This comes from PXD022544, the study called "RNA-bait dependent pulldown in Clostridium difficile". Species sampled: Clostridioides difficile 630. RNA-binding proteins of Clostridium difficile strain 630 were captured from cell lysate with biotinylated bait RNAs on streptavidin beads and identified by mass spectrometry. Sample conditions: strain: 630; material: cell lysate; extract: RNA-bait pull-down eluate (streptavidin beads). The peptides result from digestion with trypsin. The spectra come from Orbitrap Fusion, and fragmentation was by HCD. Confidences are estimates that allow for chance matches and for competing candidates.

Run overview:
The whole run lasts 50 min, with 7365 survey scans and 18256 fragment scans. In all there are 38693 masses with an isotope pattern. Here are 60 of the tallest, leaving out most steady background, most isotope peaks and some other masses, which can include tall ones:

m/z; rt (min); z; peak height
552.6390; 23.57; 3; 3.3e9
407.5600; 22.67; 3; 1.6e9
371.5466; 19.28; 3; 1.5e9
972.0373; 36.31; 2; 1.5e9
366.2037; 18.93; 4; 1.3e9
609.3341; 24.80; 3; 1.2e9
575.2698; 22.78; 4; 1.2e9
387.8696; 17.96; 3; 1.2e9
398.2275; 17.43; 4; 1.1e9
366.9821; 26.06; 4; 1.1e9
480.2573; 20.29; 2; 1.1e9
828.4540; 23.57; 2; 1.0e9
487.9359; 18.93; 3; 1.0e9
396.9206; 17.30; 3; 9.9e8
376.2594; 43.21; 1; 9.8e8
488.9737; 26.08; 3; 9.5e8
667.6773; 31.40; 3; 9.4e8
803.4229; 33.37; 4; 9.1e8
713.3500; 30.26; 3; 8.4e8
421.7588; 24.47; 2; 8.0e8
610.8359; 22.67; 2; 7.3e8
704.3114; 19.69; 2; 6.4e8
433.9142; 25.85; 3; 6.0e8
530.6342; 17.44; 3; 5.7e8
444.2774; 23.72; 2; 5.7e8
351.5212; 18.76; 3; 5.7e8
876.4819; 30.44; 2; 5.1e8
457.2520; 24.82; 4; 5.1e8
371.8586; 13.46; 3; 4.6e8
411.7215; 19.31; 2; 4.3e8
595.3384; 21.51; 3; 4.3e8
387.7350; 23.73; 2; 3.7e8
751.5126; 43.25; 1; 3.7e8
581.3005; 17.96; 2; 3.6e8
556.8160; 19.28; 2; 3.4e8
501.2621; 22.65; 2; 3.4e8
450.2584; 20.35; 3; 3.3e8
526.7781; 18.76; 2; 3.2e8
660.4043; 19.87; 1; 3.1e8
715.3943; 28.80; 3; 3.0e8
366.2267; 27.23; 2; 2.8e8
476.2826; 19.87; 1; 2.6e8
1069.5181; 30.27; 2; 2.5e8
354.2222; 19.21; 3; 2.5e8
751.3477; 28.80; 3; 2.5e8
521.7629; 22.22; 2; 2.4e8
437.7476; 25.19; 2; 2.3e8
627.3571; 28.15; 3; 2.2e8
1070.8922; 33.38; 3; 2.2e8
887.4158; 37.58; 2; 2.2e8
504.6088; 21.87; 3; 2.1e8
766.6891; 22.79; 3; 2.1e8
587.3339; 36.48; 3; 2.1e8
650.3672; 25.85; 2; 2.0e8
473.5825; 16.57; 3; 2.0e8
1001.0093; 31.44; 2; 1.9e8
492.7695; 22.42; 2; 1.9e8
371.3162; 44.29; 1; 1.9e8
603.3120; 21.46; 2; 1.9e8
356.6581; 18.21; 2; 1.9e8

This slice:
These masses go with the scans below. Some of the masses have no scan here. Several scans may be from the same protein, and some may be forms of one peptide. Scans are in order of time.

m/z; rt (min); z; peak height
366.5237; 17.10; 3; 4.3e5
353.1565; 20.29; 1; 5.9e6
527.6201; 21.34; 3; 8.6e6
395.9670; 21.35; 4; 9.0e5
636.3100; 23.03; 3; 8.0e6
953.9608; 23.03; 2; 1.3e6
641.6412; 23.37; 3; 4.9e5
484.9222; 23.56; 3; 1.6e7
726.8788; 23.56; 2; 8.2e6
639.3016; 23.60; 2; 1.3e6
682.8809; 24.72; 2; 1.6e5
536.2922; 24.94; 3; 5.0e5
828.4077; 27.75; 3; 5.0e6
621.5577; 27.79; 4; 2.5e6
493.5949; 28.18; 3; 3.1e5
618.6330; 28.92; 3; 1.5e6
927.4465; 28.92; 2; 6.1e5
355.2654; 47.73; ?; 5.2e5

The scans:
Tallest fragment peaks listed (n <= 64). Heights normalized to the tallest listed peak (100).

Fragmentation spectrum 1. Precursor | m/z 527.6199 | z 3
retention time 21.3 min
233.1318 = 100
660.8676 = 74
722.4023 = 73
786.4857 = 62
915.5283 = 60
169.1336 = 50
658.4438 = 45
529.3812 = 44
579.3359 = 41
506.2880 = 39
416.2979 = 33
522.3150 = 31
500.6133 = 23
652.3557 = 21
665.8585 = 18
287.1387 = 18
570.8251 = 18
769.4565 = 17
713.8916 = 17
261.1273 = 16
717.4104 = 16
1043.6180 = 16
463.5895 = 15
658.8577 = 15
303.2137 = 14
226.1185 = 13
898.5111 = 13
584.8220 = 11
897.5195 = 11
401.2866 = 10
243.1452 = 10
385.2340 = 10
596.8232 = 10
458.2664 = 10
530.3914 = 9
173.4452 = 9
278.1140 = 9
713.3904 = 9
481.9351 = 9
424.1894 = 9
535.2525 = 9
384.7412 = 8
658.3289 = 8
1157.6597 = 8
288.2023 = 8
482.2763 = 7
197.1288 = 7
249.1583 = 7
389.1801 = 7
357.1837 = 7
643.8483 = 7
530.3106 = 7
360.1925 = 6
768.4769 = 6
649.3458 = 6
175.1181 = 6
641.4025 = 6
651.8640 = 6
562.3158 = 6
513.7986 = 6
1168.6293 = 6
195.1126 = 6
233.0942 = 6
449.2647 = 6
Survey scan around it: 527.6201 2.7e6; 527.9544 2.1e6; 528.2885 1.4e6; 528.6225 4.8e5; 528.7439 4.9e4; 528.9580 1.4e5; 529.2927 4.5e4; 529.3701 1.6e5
Top hit: M(ox)LYNKEQELLRK
Reliability: 0.99
Source protein: Acyl-CoA dehydrogenase, short-chain specific (acdB, Q188I5)
Ion assignments: 303.2137 (y2 +RK); 416.2979 (y3 +L); 529.3812 (y4 +L); 786.4857 (y6 +QE); 915.5283 (y7 +E); 458.2664 (y7^2); 1043.6180 (y8 +K); 522.3150 (y8^2); 1157.6597 (y9 +N); 579.3359 (y9^2); 660.8676 (y10^2 +Y); 717.4104 (y11^2 +L); 261.1273 (b2 +M(ox)L); 424.1894 (b3 +Y); 641.4025 (y5-17); 768.4769 (y6-18); 769.4565 (y6-17); 384.7412 (y6-18^2); 385.2340 (y6-17^2); 897.5195 (y7-18); 449.2647 (y7-18^2); 513.7986 (y8-17^2); 570.8251 (y9-17^2); 651.8640 (y10-18^2); 652.3557 (y10-17^2); 197.1288 (b2-64); 360.1925 (b3-64); 389.1801 (b6-18^2); 233.1318 (a2); 506.2880 (parent-64^3); 243.1452 (int(NK)); 278.1140 (int(YN)); 535.2525 (int(YNKE))

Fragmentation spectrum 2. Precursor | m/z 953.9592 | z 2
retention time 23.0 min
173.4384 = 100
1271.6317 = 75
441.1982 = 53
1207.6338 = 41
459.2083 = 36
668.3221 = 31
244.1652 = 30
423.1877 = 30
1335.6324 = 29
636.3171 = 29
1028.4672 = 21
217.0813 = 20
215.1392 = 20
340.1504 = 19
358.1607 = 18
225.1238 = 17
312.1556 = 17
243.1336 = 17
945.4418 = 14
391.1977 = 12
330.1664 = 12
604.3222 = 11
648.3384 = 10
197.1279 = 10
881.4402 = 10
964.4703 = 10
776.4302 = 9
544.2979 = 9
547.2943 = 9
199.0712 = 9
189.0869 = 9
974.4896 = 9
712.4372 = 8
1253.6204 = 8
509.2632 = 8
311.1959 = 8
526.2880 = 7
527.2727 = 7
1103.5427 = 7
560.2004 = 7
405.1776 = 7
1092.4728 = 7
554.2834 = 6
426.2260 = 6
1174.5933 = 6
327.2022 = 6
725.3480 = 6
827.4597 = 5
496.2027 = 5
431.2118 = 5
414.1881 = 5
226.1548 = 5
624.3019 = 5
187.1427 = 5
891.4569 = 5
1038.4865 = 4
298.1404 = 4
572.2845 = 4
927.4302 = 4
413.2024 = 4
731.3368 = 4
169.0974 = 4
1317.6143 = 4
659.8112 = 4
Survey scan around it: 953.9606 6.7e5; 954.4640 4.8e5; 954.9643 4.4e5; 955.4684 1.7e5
Top hit: ELDTLPAEM(ox)DKTGVM(ox)PK
Reliability: 0.99
Source protein: Acyl-CoA dehydrogenase, short-chain specific (acdB, Q188I5)
Ion assignments: 244.1652 (y2 +PK); 391.1977 (y3 +M(ox)); 547.2943 (y5 +GV); 648.3384 (y6 +T); 776.4302 (y7 +K); 891.4569 (y8 +D); 1038.4865 (y9 +M(ox)); 1335.6324 (y12 +PAE); 668.3221 (y12^2); 243.1336 (b2 +EL); 358.1607 (b3 +D); 459.2083 (b4 +T); 572.2845 (b5 +L); 226.1548 (y2-18); 327.2022 (y3-64); 712.4372 (y7-64); 827.4597 (y8-64); 974.4896 (y9-64); 1103.5427 (y10-64); 1271.6317 (y12-64); 1317.6143 (y12-18); 636.3171 (y12-64^2); 659.8112 (y12-17^2); 225.1238 (b2-18); 340.1504 (b3-18); 441.1982 (b4-18); 554.2834 (b5-18); 215.1392 (a2); 330.1664 (a3); 431.2118 (a4); 544.2979 (a5); 945.4418 (parent-17^2); 298.1404 (int(PAE)); 405.1776 (int(TGVM(ox))); 560.2004 (int(PAEM(ox)D))

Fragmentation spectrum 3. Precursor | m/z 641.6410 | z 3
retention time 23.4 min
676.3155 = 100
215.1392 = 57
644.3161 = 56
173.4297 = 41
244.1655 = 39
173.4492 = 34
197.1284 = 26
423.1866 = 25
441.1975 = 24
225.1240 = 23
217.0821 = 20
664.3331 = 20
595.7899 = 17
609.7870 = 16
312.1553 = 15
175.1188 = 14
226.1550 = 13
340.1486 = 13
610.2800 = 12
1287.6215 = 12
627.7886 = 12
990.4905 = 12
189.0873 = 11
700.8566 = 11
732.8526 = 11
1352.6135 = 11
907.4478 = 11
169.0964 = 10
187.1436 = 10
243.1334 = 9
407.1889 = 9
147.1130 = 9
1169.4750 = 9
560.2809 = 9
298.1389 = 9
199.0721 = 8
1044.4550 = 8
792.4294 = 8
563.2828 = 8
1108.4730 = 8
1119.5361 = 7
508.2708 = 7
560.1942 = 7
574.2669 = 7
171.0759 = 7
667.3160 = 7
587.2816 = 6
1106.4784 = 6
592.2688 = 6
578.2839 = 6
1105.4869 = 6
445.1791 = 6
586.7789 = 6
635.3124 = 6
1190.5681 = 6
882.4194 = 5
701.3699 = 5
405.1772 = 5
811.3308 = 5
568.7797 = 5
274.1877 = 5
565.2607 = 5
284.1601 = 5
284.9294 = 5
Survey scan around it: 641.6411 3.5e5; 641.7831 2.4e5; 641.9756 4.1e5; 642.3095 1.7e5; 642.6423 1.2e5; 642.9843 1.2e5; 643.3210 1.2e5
Relative to scan 2, the neutral mass is about 16.00 Da heavier. Shared peaks include scan 2's b2 and y2. Moved by the same mass: scan 2's y3 to 407.1889, y5 to 563.2828, y6 to 664.3331, y7 to 792.4294, y8 to 907.4478.
Top hit: ELDTLPAEM(ox)DKTGVM(diox)PK
Reliability: 0.90
Source protein: Acyl-CoA dehydrogenase, short-chain specific (acdB, Q188I5)
Ion assignments: 147.1130 (y1 +K); 244.1655 (y2 +P); 407.1889 (y3 +M(diox)); 563.2828 (y5 +GV); 664.3331 (y6 +T); 792.4294 (y7 +K); 907.4478 (y8 +D); 592.2688 (y10^2 +EM(ox)); 627.7886 (y11^2 +A); 676.3155 (y12^2 +P); 732.8526 (y13^2 +L); 243.1334 (b2 +EL); 226.1550 (y2-18); 990.4905 (y9-64); 1119.5361 (y10-64); 1190.5681 (y11-64); 595.7899 (y11-64^2); 1287.6215 (y12-64); 644.3161 (y12-64^2); 667.3160 (y12-18^2); 700.8566 (y13-64^2); 225.1240 (b2-18); 340.1486 (b3-18); 441.1975 (b4-18); 215.1392 (a2); 169.0964 (int(PA)); 189.0873 (int(DT-28)); 199.0721 (int(DT-18)); 217.0821 (int(DT)); 298.1389 (int(PAE))

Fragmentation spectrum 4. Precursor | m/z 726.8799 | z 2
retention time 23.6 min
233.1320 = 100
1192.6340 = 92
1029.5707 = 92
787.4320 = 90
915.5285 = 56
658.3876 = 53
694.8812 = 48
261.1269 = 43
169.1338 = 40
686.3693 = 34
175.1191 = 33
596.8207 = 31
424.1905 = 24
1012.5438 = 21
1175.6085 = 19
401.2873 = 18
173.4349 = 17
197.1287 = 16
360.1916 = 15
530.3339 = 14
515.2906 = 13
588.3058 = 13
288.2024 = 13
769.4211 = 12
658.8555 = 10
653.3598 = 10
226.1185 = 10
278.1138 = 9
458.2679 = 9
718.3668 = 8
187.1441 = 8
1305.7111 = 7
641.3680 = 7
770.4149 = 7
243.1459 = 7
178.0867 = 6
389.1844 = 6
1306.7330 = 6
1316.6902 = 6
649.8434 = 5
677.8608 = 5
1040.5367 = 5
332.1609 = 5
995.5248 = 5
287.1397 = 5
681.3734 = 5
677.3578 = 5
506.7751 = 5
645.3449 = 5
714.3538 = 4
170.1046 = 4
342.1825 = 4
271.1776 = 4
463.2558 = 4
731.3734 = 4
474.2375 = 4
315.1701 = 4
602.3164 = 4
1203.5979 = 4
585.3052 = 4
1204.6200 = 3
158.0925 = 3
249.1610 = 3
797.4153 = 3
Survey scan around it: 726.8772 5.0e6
Against scan 1, the neutral mass is about 128.09 Da lighter. Shared peaks include that scan's b2 and b3. Shifted by that mass: scan 1's y2 to 175.1191 (y1 here), y3 to 288.2024 (y2 here), y4 to 401.2873 (y3 here), y6 to 658.3876 (y5 here), y7 to 787.4320 (y6 here).
Top hit: M(ox)LYNKEQELLR
Reliability: 0.99
Source protein: Acyl-CoA dehydrogenase, short-chain specific (acdB, Q188I5)
Ion assignments: 175.1191 (y1 +R); 288.2024 (y2 +L); 401.2873 (y3 +L); 530.3339 (y4 +E); 658.3876 (y5 +Q); 787.4320 (y6 +E); 915.5285 (y7 +K); 458.2679 (y7^2); 1029.5707 (y8 +N); 515.2906 (y8^2); 1192.6340 (y9 +Y); 596.8207 (y9^2); 1305.7111 (y10 +L); 653.3598 (y10^2); 261.1269 (b2 +M(ox)L); 424.1905 (b3 +Y); 158.0925 (y1-17); 271.1776 (y2-17); 641.3680 (y5-17); 769.4211 (y6-18); 1012.5438 (y8-17); 506.7751 (y8-17^2); 1175.6085 (y9-17); 588.3058 (y9-17^2); 197.1287 (b2-64); 360.1916 (b3-64); 474.2375 (b4-64); 731.3734 (b6-64); 389.1844 (b6-18^2); 233.1320 (a2); 694.8812 (parent-64^2); 718.3668 (parent-17^2); 243.1459 (int(NK)); 278.1138 (int(YN))

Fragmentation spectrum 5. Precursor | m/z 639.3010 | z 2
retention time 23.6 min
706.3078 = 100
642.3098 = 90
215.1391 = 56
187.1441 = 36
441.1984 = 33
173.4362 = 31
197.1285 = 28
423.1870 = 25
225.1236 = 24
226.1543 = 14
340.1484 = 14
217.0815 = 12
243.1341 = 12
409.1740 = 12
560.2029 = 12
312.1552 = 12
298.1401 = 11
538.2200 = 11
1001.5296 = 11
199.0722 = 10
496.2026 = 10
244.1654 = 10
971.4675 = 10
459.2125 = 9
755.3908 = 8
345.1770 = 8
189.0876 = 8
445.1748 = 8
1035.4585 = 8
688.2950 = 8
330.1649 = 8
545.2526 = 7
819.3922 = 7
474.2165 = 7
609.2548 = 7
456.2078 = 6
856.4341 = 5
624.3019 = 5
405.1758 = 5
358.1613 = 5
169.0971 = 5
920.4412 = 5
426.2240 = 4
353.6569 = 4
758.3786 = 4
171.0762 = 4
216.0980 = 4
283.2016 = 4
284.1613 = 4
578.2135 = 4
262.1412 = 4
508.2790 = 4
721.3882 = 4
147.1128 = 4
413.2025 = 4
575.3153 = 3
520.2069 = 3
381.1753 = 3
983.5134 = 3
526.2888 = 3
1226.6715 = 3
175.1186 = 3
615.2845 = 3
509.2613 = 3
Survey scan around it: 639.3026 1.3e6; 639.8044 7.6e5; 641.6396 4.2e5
Against scan 2, the neutral mass is about 629.32 Da lighter. Recurring here: scan 2's b2, b3 and b4. Shifted by that mass, divided by the ion's charge: scan 2's y7 to 147.1128 (y1 here), y8 to 262.1412 (y2 here), y9 to 409.1740 (y3 here), y12 to 706.3078 (y6 here), y12^2 to 353.6569 (y6^2 here).
Top hit: ELDTLPAEM(ox)DK
Reliability: 0.99
Source protein: Acyl-CoA dehydrogenase, short-chain specific (acdB, Q188I5)
Ion assignments: 147.1128 (y1 +K); 262.1412 (y2 +D); 409.1740 (y3 +M(ox)); 538.2200 (y4 +E); 609.2548 (y5 +A); 706.3078 (y6 +P); 353.6569 (y6^2); 819.3922 (y7 +L); 920.4412 (y8 +T); 1035.4585 (y9 +D); 243.1341 (b2 +EL); 358.1613 (b3 +D); 459.2125 (b4 +T); 345.1770 (y3-64); 474.2165 (y4-64); 520.2069 (y4-18); 545.2526 (y5-64); 642.3098 (y6-64); 688.2950 (y6-18); 755.3908 (y7-64); 971.4675 (y9-64); 225.1236 (b2-18); 340.1484 (b3-18); 441.1984 (b4-18); 215.1391 (a2); 330.1649 (a3); 169.0971 (int(PA)); 189.0876 (int(DT-28)); 199.0722 (int(DT-18)); 217.0815 (int(DT)); 298.1401 (int(PAE)); 445.1748 (int(PAEM(ox))); 560.2029 (int(PAEM(ox)D))

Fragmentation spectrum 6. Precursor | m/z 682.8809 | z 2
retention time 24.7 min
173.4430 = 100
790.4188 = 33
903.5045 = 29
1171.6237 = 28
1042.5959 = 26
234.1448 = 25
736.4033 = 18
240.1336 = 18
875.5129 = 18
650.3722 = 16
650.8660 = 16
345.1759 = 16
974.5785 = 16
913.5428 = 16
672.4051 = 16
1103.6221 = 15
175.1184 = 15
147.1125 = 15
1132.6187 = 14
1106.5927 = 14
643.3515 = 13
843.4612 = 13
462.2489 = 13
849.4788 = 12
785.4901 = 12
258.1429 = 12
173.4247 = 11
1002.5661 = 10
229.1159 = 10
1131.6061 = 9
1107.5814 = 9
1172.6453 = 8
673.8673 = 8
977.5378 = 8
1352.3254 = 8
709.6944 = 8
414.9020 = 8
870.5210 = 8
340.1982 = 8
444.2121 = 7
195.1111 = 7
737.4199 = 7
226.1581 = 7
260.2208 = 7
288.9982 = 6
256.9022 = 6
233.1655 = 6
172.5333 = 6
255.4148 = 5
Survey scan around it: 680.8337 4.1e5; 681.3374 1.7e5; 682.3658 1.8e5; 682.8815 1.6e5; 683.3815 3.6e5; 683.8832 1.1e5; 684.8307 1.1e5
Top hit: GLRGTSAFIVESK
Reliability: 0.99
Source protein: Acyl-CoA dehydrogenase, short-chain specific (acdB, Q188I5)
Ion assignments: 147.1125 (y1 +K); 234.1448 (y2 +S); 462.2489 (y4 +VE); 643.3515 (b7); 790.4188 (b8 +F); 903.5045 (b9 +I); 1002.5661 (b10 +V); 1131.6061 (b11 +E); 345.1759 (y3-18); 875.5129 (a9); 974.5785 (a10); 1103.6221 (a11); 673.8673 (parent-18^2)

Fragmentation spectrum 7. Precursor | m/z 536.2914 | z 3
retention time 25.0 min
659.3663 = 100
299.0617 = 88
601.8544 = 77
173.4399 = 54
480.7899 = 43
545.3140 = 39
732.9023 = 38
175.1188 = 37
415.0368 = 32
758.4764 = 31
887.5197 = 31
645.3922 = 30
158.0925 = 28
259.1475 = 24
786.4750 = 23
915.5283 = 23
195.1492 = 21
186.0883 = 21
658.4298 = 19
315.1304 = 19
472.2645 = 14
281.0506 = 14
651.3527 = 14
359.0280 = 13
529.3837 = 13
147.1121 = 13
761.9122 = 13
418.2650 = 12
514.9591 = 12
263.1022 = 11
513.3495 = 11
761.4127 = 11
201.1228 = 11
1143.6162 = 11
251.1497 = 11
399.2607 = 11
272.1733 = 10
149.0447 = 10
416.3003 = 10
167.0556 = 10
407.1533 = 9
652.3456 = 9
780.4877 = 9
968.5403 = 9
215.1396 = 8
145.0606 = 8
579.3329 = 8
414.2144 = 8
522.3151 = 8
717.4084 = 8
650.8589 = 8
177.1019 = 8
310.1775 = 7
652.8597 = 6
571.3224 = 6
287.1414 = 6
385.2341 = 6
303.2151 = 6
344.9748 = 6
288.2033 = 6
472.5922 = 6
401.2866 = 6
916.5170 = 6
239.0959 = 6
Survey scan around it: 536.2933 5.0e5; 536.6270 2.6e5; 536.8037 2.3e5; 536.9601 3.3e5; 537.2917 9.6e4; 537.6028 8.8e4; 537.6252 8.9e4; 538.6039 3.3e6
Compared with scan 1, this peptide measures about 26.01 Da heavier. The peaks in common include that scan's y2, y3, y4, y6, y7, y8^2, y9^2 and y11^2. Shifted by that mass: that scan's b2 to 287.1414.
Top hit: (ac)-MLYNKEQELLRK
Reliability: 0.90
Source protein: Acyl-CoA dehydrogenase, short-chain specific (acdB, Q188I5)
Ion assignments: 147.1121 (y1 +K); 303.2151 (y2 +R); 416.3003 (y3 +L); 529.3837 (y4 +L); 658.4298 (y5 +E); 786.4750 (y6 +Q); 915.5283 (y7 +E); 522.3151 (y8^2 +K); 579.3329 (y9^2 +N); 717.4084 (y11^2 +LY); 287.1414 (b2 +(ac)-ML); 385.2341 (y6-17^2); 652.3456 (y10-17^2); 259.1475 (a2)

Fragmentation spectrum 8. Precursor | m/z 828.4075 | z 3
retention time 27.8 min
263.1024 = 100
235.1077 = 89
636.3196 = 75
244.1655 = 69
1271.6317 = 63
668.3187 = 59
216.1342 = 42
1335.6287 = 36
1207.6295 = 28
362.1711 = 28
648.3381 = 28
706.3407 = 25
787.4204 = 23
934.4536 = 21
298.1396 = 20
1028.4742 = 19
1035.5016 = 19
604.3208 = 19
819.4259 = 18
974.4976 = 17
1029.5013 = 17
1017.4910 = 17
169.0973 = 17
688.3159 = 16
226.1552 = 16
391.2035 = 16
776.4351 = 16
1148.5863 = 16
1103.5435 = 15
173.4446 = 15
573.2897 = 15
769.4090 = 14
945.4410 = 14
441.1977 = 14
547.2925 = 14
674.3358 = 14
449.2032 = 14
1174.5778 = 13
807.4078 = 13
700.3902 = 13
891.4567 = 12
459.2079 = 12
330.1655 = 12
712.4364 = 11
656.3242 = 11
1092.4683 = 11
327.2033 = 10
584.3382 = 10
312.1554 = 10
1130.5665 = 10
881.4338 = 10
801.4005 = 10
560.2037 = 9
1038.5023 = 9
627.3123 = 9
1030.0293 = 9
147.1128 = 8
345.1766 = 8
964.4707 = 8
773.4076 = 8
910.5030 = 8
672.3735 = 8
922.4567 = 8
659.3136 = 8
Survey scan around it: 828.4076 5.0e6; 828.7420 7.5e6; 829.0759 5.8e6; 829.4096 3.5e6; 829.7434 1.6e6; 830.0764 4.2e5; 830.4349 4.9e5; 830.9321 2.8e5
Relative to scan 2, this peptide measures about 576.30 Da heavier. The peaks in common include that scan's y3, y5, y6, y7, y8, y9, y12 and y12^2. Shifted by that mass: that scan's b2 to 819.4259 (b7 here), b3 to 934.4536 (b8 here), b4 to 1035.5016 (b9 here), b5 to 1148.5863 (b10 here).
Top hit: DFVSKELDTLPAEM(ox)DKTGVM(ox)PK
Reliability: 0.99
Source protein: Acyl-CoA dehydrogenase, short-chain specific (acdB, Q188I5)
Ion assignments: 147.1128 (y1 +K); 244.1655 (y2 +P); 391.2035 (y3 +M(ox)); 547.2925 (y5 +GV); 648.3381 (y6 +T); 776.4351 (y7 +K); 891.4567 (y8 +D); 1038.5023 (y9 +M(ox)); 1335.6287 (y12 +PAE); 668.3187 (y12^2); 263.1024 (b2 +DF); 362.1711 (b3 +V); 449.2032 (b4 +S); 706.3407 (b6 +KE); 819.4259 (b7 +L); 934.4536 (b8 +D); 1035.5016 (b9 +T); 1148.5863 (b10 +L); 226.1552 (y2-18); 327.2033 (y3-64); 584.3382 (y6-64); 712.4364 (y7-64); 974.4976 (y9-64); 1103.5435 (y10-64); 1174.5778 (y11-64); 1271.6317 (y12-64); 636.3196 (y12-64^2); 659.3136 (y12-18^2); 945.4410 (y17-17^2); 1017.4910 (b9-18); 1130.5665 (b10-18); 235.1077 (a2); 169.0973 (int(PA)); 216.1342 (int(SK)); 298.1396 (int(PAE)); 312.1554 (int(LDT-18)); 330.1655 (int(LDT)); 345.1766 (int(SKE)); 459.2079 (int(ELDT)); 560.2037 (int(PAEM(ox)D))

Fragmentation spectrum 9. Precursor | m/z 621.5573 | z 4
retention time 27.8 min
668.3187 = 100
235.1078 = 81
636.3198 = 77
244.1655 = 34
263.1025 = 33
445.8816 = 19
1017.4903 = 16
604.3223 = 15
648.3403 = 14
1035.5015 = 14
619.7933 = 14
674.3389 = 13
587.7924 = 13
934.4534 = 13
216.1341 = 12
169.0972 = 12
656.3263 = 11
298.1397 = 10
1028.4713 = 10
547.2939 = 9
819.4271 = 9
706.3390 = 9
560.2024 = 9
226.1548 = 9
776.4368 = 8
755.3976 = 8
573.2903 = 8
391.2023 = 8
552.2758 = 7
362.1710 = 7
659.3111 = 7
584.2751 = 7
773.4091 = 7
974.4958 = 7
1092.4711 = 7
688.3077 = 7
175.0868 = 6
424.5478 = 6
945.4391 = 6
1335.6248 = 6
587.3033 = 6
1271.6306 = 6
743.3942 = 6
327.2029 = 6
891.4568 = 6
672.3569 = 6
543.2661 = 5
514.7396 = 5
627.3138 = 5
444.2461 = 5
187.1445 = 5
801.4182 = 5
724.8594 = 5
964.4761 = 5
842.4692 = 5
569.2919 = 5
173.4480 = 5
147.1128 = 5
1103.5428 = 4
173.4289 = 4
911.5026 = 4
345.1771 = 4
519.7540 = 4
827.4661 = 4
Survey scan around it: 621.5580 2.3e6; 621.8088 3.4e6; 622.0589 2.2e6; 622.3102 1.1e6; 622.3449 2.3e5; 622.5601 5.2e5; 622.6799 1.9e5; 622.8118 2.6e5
The same neutral mass as scan 8, at another charge and at about the same time. Recurring here: scan 8's y2, y3, y5, y6, y7, y8, y12 and y12^2.
Top hit: DFVSKELDTLPAEM(ox)DKTGVM(ox)PK
Reliability: 0.99
Source protein: Acyl-CoA dehydrogenase, short-chain specific (acdB, Q188I5)
Ion assignments: 147.1128 (y1 +K); 244.1655 (y2 +P); 391.2023 (y3 +M(ox)); 547.2939 (y5 +GV); 648.3403 (y6 +T); 776.4368 (y7 +K); 891.4568 (y8 +D); 519.7540 (y9^2 +M(ox)); 584.2751 (y10^2 +E); 619.7933 (y11^2 +A); 1335.6248 (y12 +P); 668.3187 (y12^2); 445.8816 (y12^3); 724.8594 (y13^2 +L); 263.1025 (b2 +DF); 362.1710 (b3 +V); 706.3390 (b6 +SKE); 819.4271 (b7 +L); 934.4534 (b8 +D); 1035.5015 (b9 +T); 226.1548 (y2-18); 327.2029 (y3-64); 827.4661 (y8-64); 974.4958 (y9-64); 1103.5428 (y10-64); 552.2758 (y10-64^2); 587.7924 (y11-64^2); 1271.6306 (y12-64); 636.3198 (y12-64^2); 659.3111 (y12-18^2); 945.4391 (y17-17^2); 801.4182 (b7-18); 1017.4903 (b9-18); 235.1078 (a2); 169.0972 (int(PA)); 216.1341 (int(SK)); 298.1397 (int(PAE)); 345.1771 (int(SKE)); 444.2461 (int(VSKE)); 560.2024 (int(PAEM(ox)D))

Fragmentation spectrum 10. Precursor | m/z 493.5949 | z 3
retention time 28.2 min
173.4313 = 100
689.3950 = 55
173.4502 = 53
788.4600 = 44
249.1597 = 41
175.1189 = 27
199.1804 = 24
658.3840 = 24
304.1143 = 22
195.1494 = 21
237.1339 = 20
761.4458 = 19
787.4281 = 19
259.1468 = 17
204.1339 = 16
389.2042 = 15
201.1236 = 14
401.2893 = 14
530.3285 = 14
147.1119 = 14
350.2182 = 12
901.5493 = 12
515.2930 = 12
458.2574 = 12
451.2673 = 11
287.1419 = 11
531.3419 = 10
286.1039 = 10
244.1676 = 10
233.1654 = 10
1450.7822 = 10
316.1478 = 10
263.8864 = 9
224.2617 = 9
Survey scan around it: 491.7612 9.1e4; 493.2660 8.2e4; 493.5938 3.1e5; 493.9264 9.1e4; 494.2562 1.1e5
Relative to scan 7, the neutral mass is about 128.09 Da lighter. Recurring here: scan 7's b2. Moved by the same mass, divided by the ion's charge: scan 7's y4 to 401.2893 (y3 here), y5 to 530.3285 (y4 here), y6 to 658.3840 (y5 here), y7 to 787.4281 (y6 here), y9^2 to 515.2930 (y8^2 here).
Top hit: (ac)-MLYNKEQELLR
Reliability: 0.99
Source protein: Acyl-CoA dehydrogenase, short-chain specific (acdB, Q188I5)
Ion assignments: 175.1189 (y1 +R); 401.2893 (y3 +LL); 530.3285 (y4 +E); 658.3840 (y5 +Q); 787.4281 (y6 +E); 458.2574 (y7^2 +K); 515.2930 (y8^2 +N); 287.1419 (b2 +(ac)-ML); 259.1468 (a2)

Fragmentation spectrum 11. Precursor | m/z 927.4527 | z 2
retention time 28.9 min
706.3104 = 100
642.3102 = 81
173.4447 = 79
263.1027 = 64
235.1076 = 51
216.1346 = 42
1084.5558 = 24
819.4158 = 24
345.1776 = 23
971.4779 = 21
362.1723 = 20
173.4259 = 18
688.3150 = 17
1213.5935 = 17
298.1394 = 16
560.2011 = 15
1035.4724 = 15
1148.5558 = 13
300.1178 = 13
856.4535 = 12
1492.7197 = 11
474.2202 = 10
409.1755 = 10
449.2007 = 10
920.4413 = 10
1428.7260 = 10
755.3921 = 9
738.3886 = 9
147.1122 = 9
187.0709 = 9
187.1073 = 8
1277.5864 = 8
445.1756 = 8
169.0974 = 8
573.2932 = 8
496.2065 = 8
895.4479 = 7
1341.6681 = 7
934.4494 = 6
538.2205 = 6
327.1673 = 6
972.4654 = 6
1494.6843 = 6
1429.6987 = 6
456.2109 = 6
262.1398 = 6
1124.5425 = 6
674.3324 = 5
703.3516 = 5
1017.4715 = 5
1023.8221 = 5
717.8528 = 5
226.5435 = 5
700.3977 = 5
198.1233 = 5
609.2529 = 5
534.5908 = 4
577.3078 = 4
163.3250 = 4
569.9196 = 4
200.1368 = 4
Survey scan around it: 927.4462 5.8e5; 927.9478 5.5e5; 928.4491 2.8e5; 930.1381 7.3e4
Compared with scan 5, the neutral mass is about 576.30 Da heavier. Recurring here: that scan's y1, y2, y3, y4, y5, y6, y8 and y9. Shifted by that mass: scan 5's b3 to 934.4494 (b8 here).
Top hit: DFVSKELDTLPAEM(ox)DK
Reliability: 0.90
Source protein: Acyl-CoA dehydrogenase, short-chain specific (acdB, Q188I5)
Ion assignments: 147.1122 (y1 +K); 262.1398 (y2 +D); 409.1755 (y3 +M(ox)); 538.2205 (y4 +E); 609.2529 (y5 +A); 706.3104 (y6 +P); 920.4413 (y8 +TL); 1035.4724 (y9 +D); 1148.5558 (y10 +L); 1277.5864 (y11 +E); 703.3516 (y12^2 +K); 1492.7197 (y13 +S); 263.1027 (b2 +DF); 362.1723 (b3 +V); 449.2007 (b4 +S); 577.3078 (b5 +K); 819.4158 (b7 +EL); 934.4494 (b8 +D); 345.1776 (y3-64); 474.2202 (y4-64); 642.3102 (y6-64); 755.3921 (y7-64); 1084.5558 (y10-64); 1213.5935 (y11-64); 1428.7260 (y13-64); 1017.4715 (b9-18); 235.1076 (a2); 895.4479 (parent-64^2); 169.0974 (int(PA)); 187.1073 (int(VS)); 198.1233 (int(SK-18)); 216.1346 (int(SK)); 298.1394 (int(PAE)); 445.1756 (int(PAEM(ox))); 560.2011 (int(PAEM(ox)D))

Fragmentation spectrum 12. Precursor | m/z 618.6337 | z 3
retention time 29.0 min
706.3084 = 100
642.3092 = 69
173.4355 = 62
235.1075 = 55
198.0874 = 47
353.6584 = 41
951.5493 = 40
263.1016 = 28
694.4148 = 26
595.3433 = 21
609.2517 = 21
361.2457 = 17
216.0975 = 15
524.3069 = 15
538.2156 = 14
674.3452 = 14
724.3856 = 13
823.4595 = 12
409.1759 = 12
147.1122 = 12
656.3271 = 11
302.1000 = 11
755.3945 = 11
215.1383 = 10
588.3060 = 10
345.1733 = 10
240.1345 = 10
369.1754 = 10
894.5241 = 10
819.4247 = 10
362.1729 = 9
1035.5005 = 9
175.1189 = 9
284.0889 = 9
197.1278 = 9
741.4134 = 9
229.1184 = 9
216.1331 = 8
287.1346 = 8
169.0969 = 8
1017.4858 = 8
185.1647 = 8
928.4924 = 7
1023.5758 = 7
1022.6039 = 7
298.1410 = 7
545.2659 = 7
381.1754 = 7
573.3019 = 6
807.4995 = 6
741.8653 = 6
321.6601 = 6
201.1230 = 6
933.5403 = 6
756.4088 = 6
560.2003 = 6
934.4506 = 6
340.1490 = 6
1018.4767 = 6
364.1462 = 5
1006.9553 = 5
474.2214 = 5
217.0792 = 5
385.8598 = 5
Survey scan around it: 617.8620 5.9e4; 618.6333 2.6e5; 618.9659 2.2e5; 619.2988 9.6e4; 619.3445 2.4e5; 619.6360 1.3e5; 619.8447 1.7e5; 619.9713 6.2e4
The same neutral mass as scan 11, at another charge and at about the same time. Recurring here: scan 11's b3, b7, b8, y1, y3, y4, y5 and y6.
Top hit: DFVSKELDTLPAEM(ox)DK
Reliability: 0.99
Source protein: Acyl-CoA dehydrogenase, short-chain specific (acdB, Q188I5)
Ion assignments: 147.1122 (y1 +K); 409.1759 (y3 +M(ox)D); 538.2156 (y4 +E); 609.2517 (y5 +A); 706.3084 (y6 +P); 353.6584 (y6^2); 263.1016 (b2 +DF); 362.1729 (b3 +V); 819.4247 (b7); 934.4506 (b8 +D); 1035.5005 (b9 +T); 474.2214 (y4-64); 642.3092 (y6-64); 321.6601 (y6-64^2); 755.3945 (y7-64); 1017.4858 (b9-18); 1018.4767 (b9-17); 235.1075 (a2); 298.1410 (int(PAE)); 560.2003 (int(PAEM(ox)D))

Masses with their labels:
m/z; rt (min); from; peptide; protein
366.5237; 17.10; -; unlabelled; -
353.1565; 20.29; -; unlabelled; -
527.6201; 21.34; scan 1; M(ox)LYNKEQELLRK; acdB
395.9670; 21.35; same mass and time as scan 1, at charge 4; M(ox)LYNKEQELLRK; acdB
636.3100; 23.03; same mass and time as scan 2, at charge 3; ELDTLPAEM(ox)DKTGVM(ox)PK; acdB
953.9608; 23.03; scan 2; ELDTLPAEM(ox)DKTGVM(ox)PK; acdB
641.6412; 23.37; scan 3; ELDTLPAEM(ox)DKTGVM(diox)PK; acdB
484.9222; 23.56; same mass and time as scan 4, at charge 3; M(ox)LYNKEQELLR; acdB
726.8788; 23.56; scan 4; M(ox)LYNKEQELLR; acdB
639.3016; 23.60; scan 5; ELDTLPAEM(ox)DK; acdB
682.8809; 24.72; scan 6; GLRGTSAFIVESK; acdB
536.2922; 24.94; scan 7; (ac)-MLYNKEQELLRK; acdB
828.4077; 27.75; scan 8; DFVSKELDTLPAEM(ox)DKTGVM(ox)PK; acdB
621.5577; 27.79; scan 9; DFVSKELDTLPAEM(ox)DKTGVM(ox)PK; acdB
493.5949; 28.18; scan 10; (ac)-MLYNKEQELLR; acdB
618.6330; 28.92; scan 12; DFVSKELDTLPAEM(ox)DK; acdB
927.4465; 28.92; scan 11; DFVSKELDTLPAEM(ox)DK; acdB
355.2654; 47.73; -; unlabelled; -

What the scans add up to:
- Scans 1, 2, 3, 4, 5, 6, 7, 8, 9, 10, 11 and 12: 7 peptides of Acyl-CoA dehydrogenase, short-chain specific (acdB, Q188I5). These scans cover residues 1-12, 16-37 and 175-187 of its 377 residues.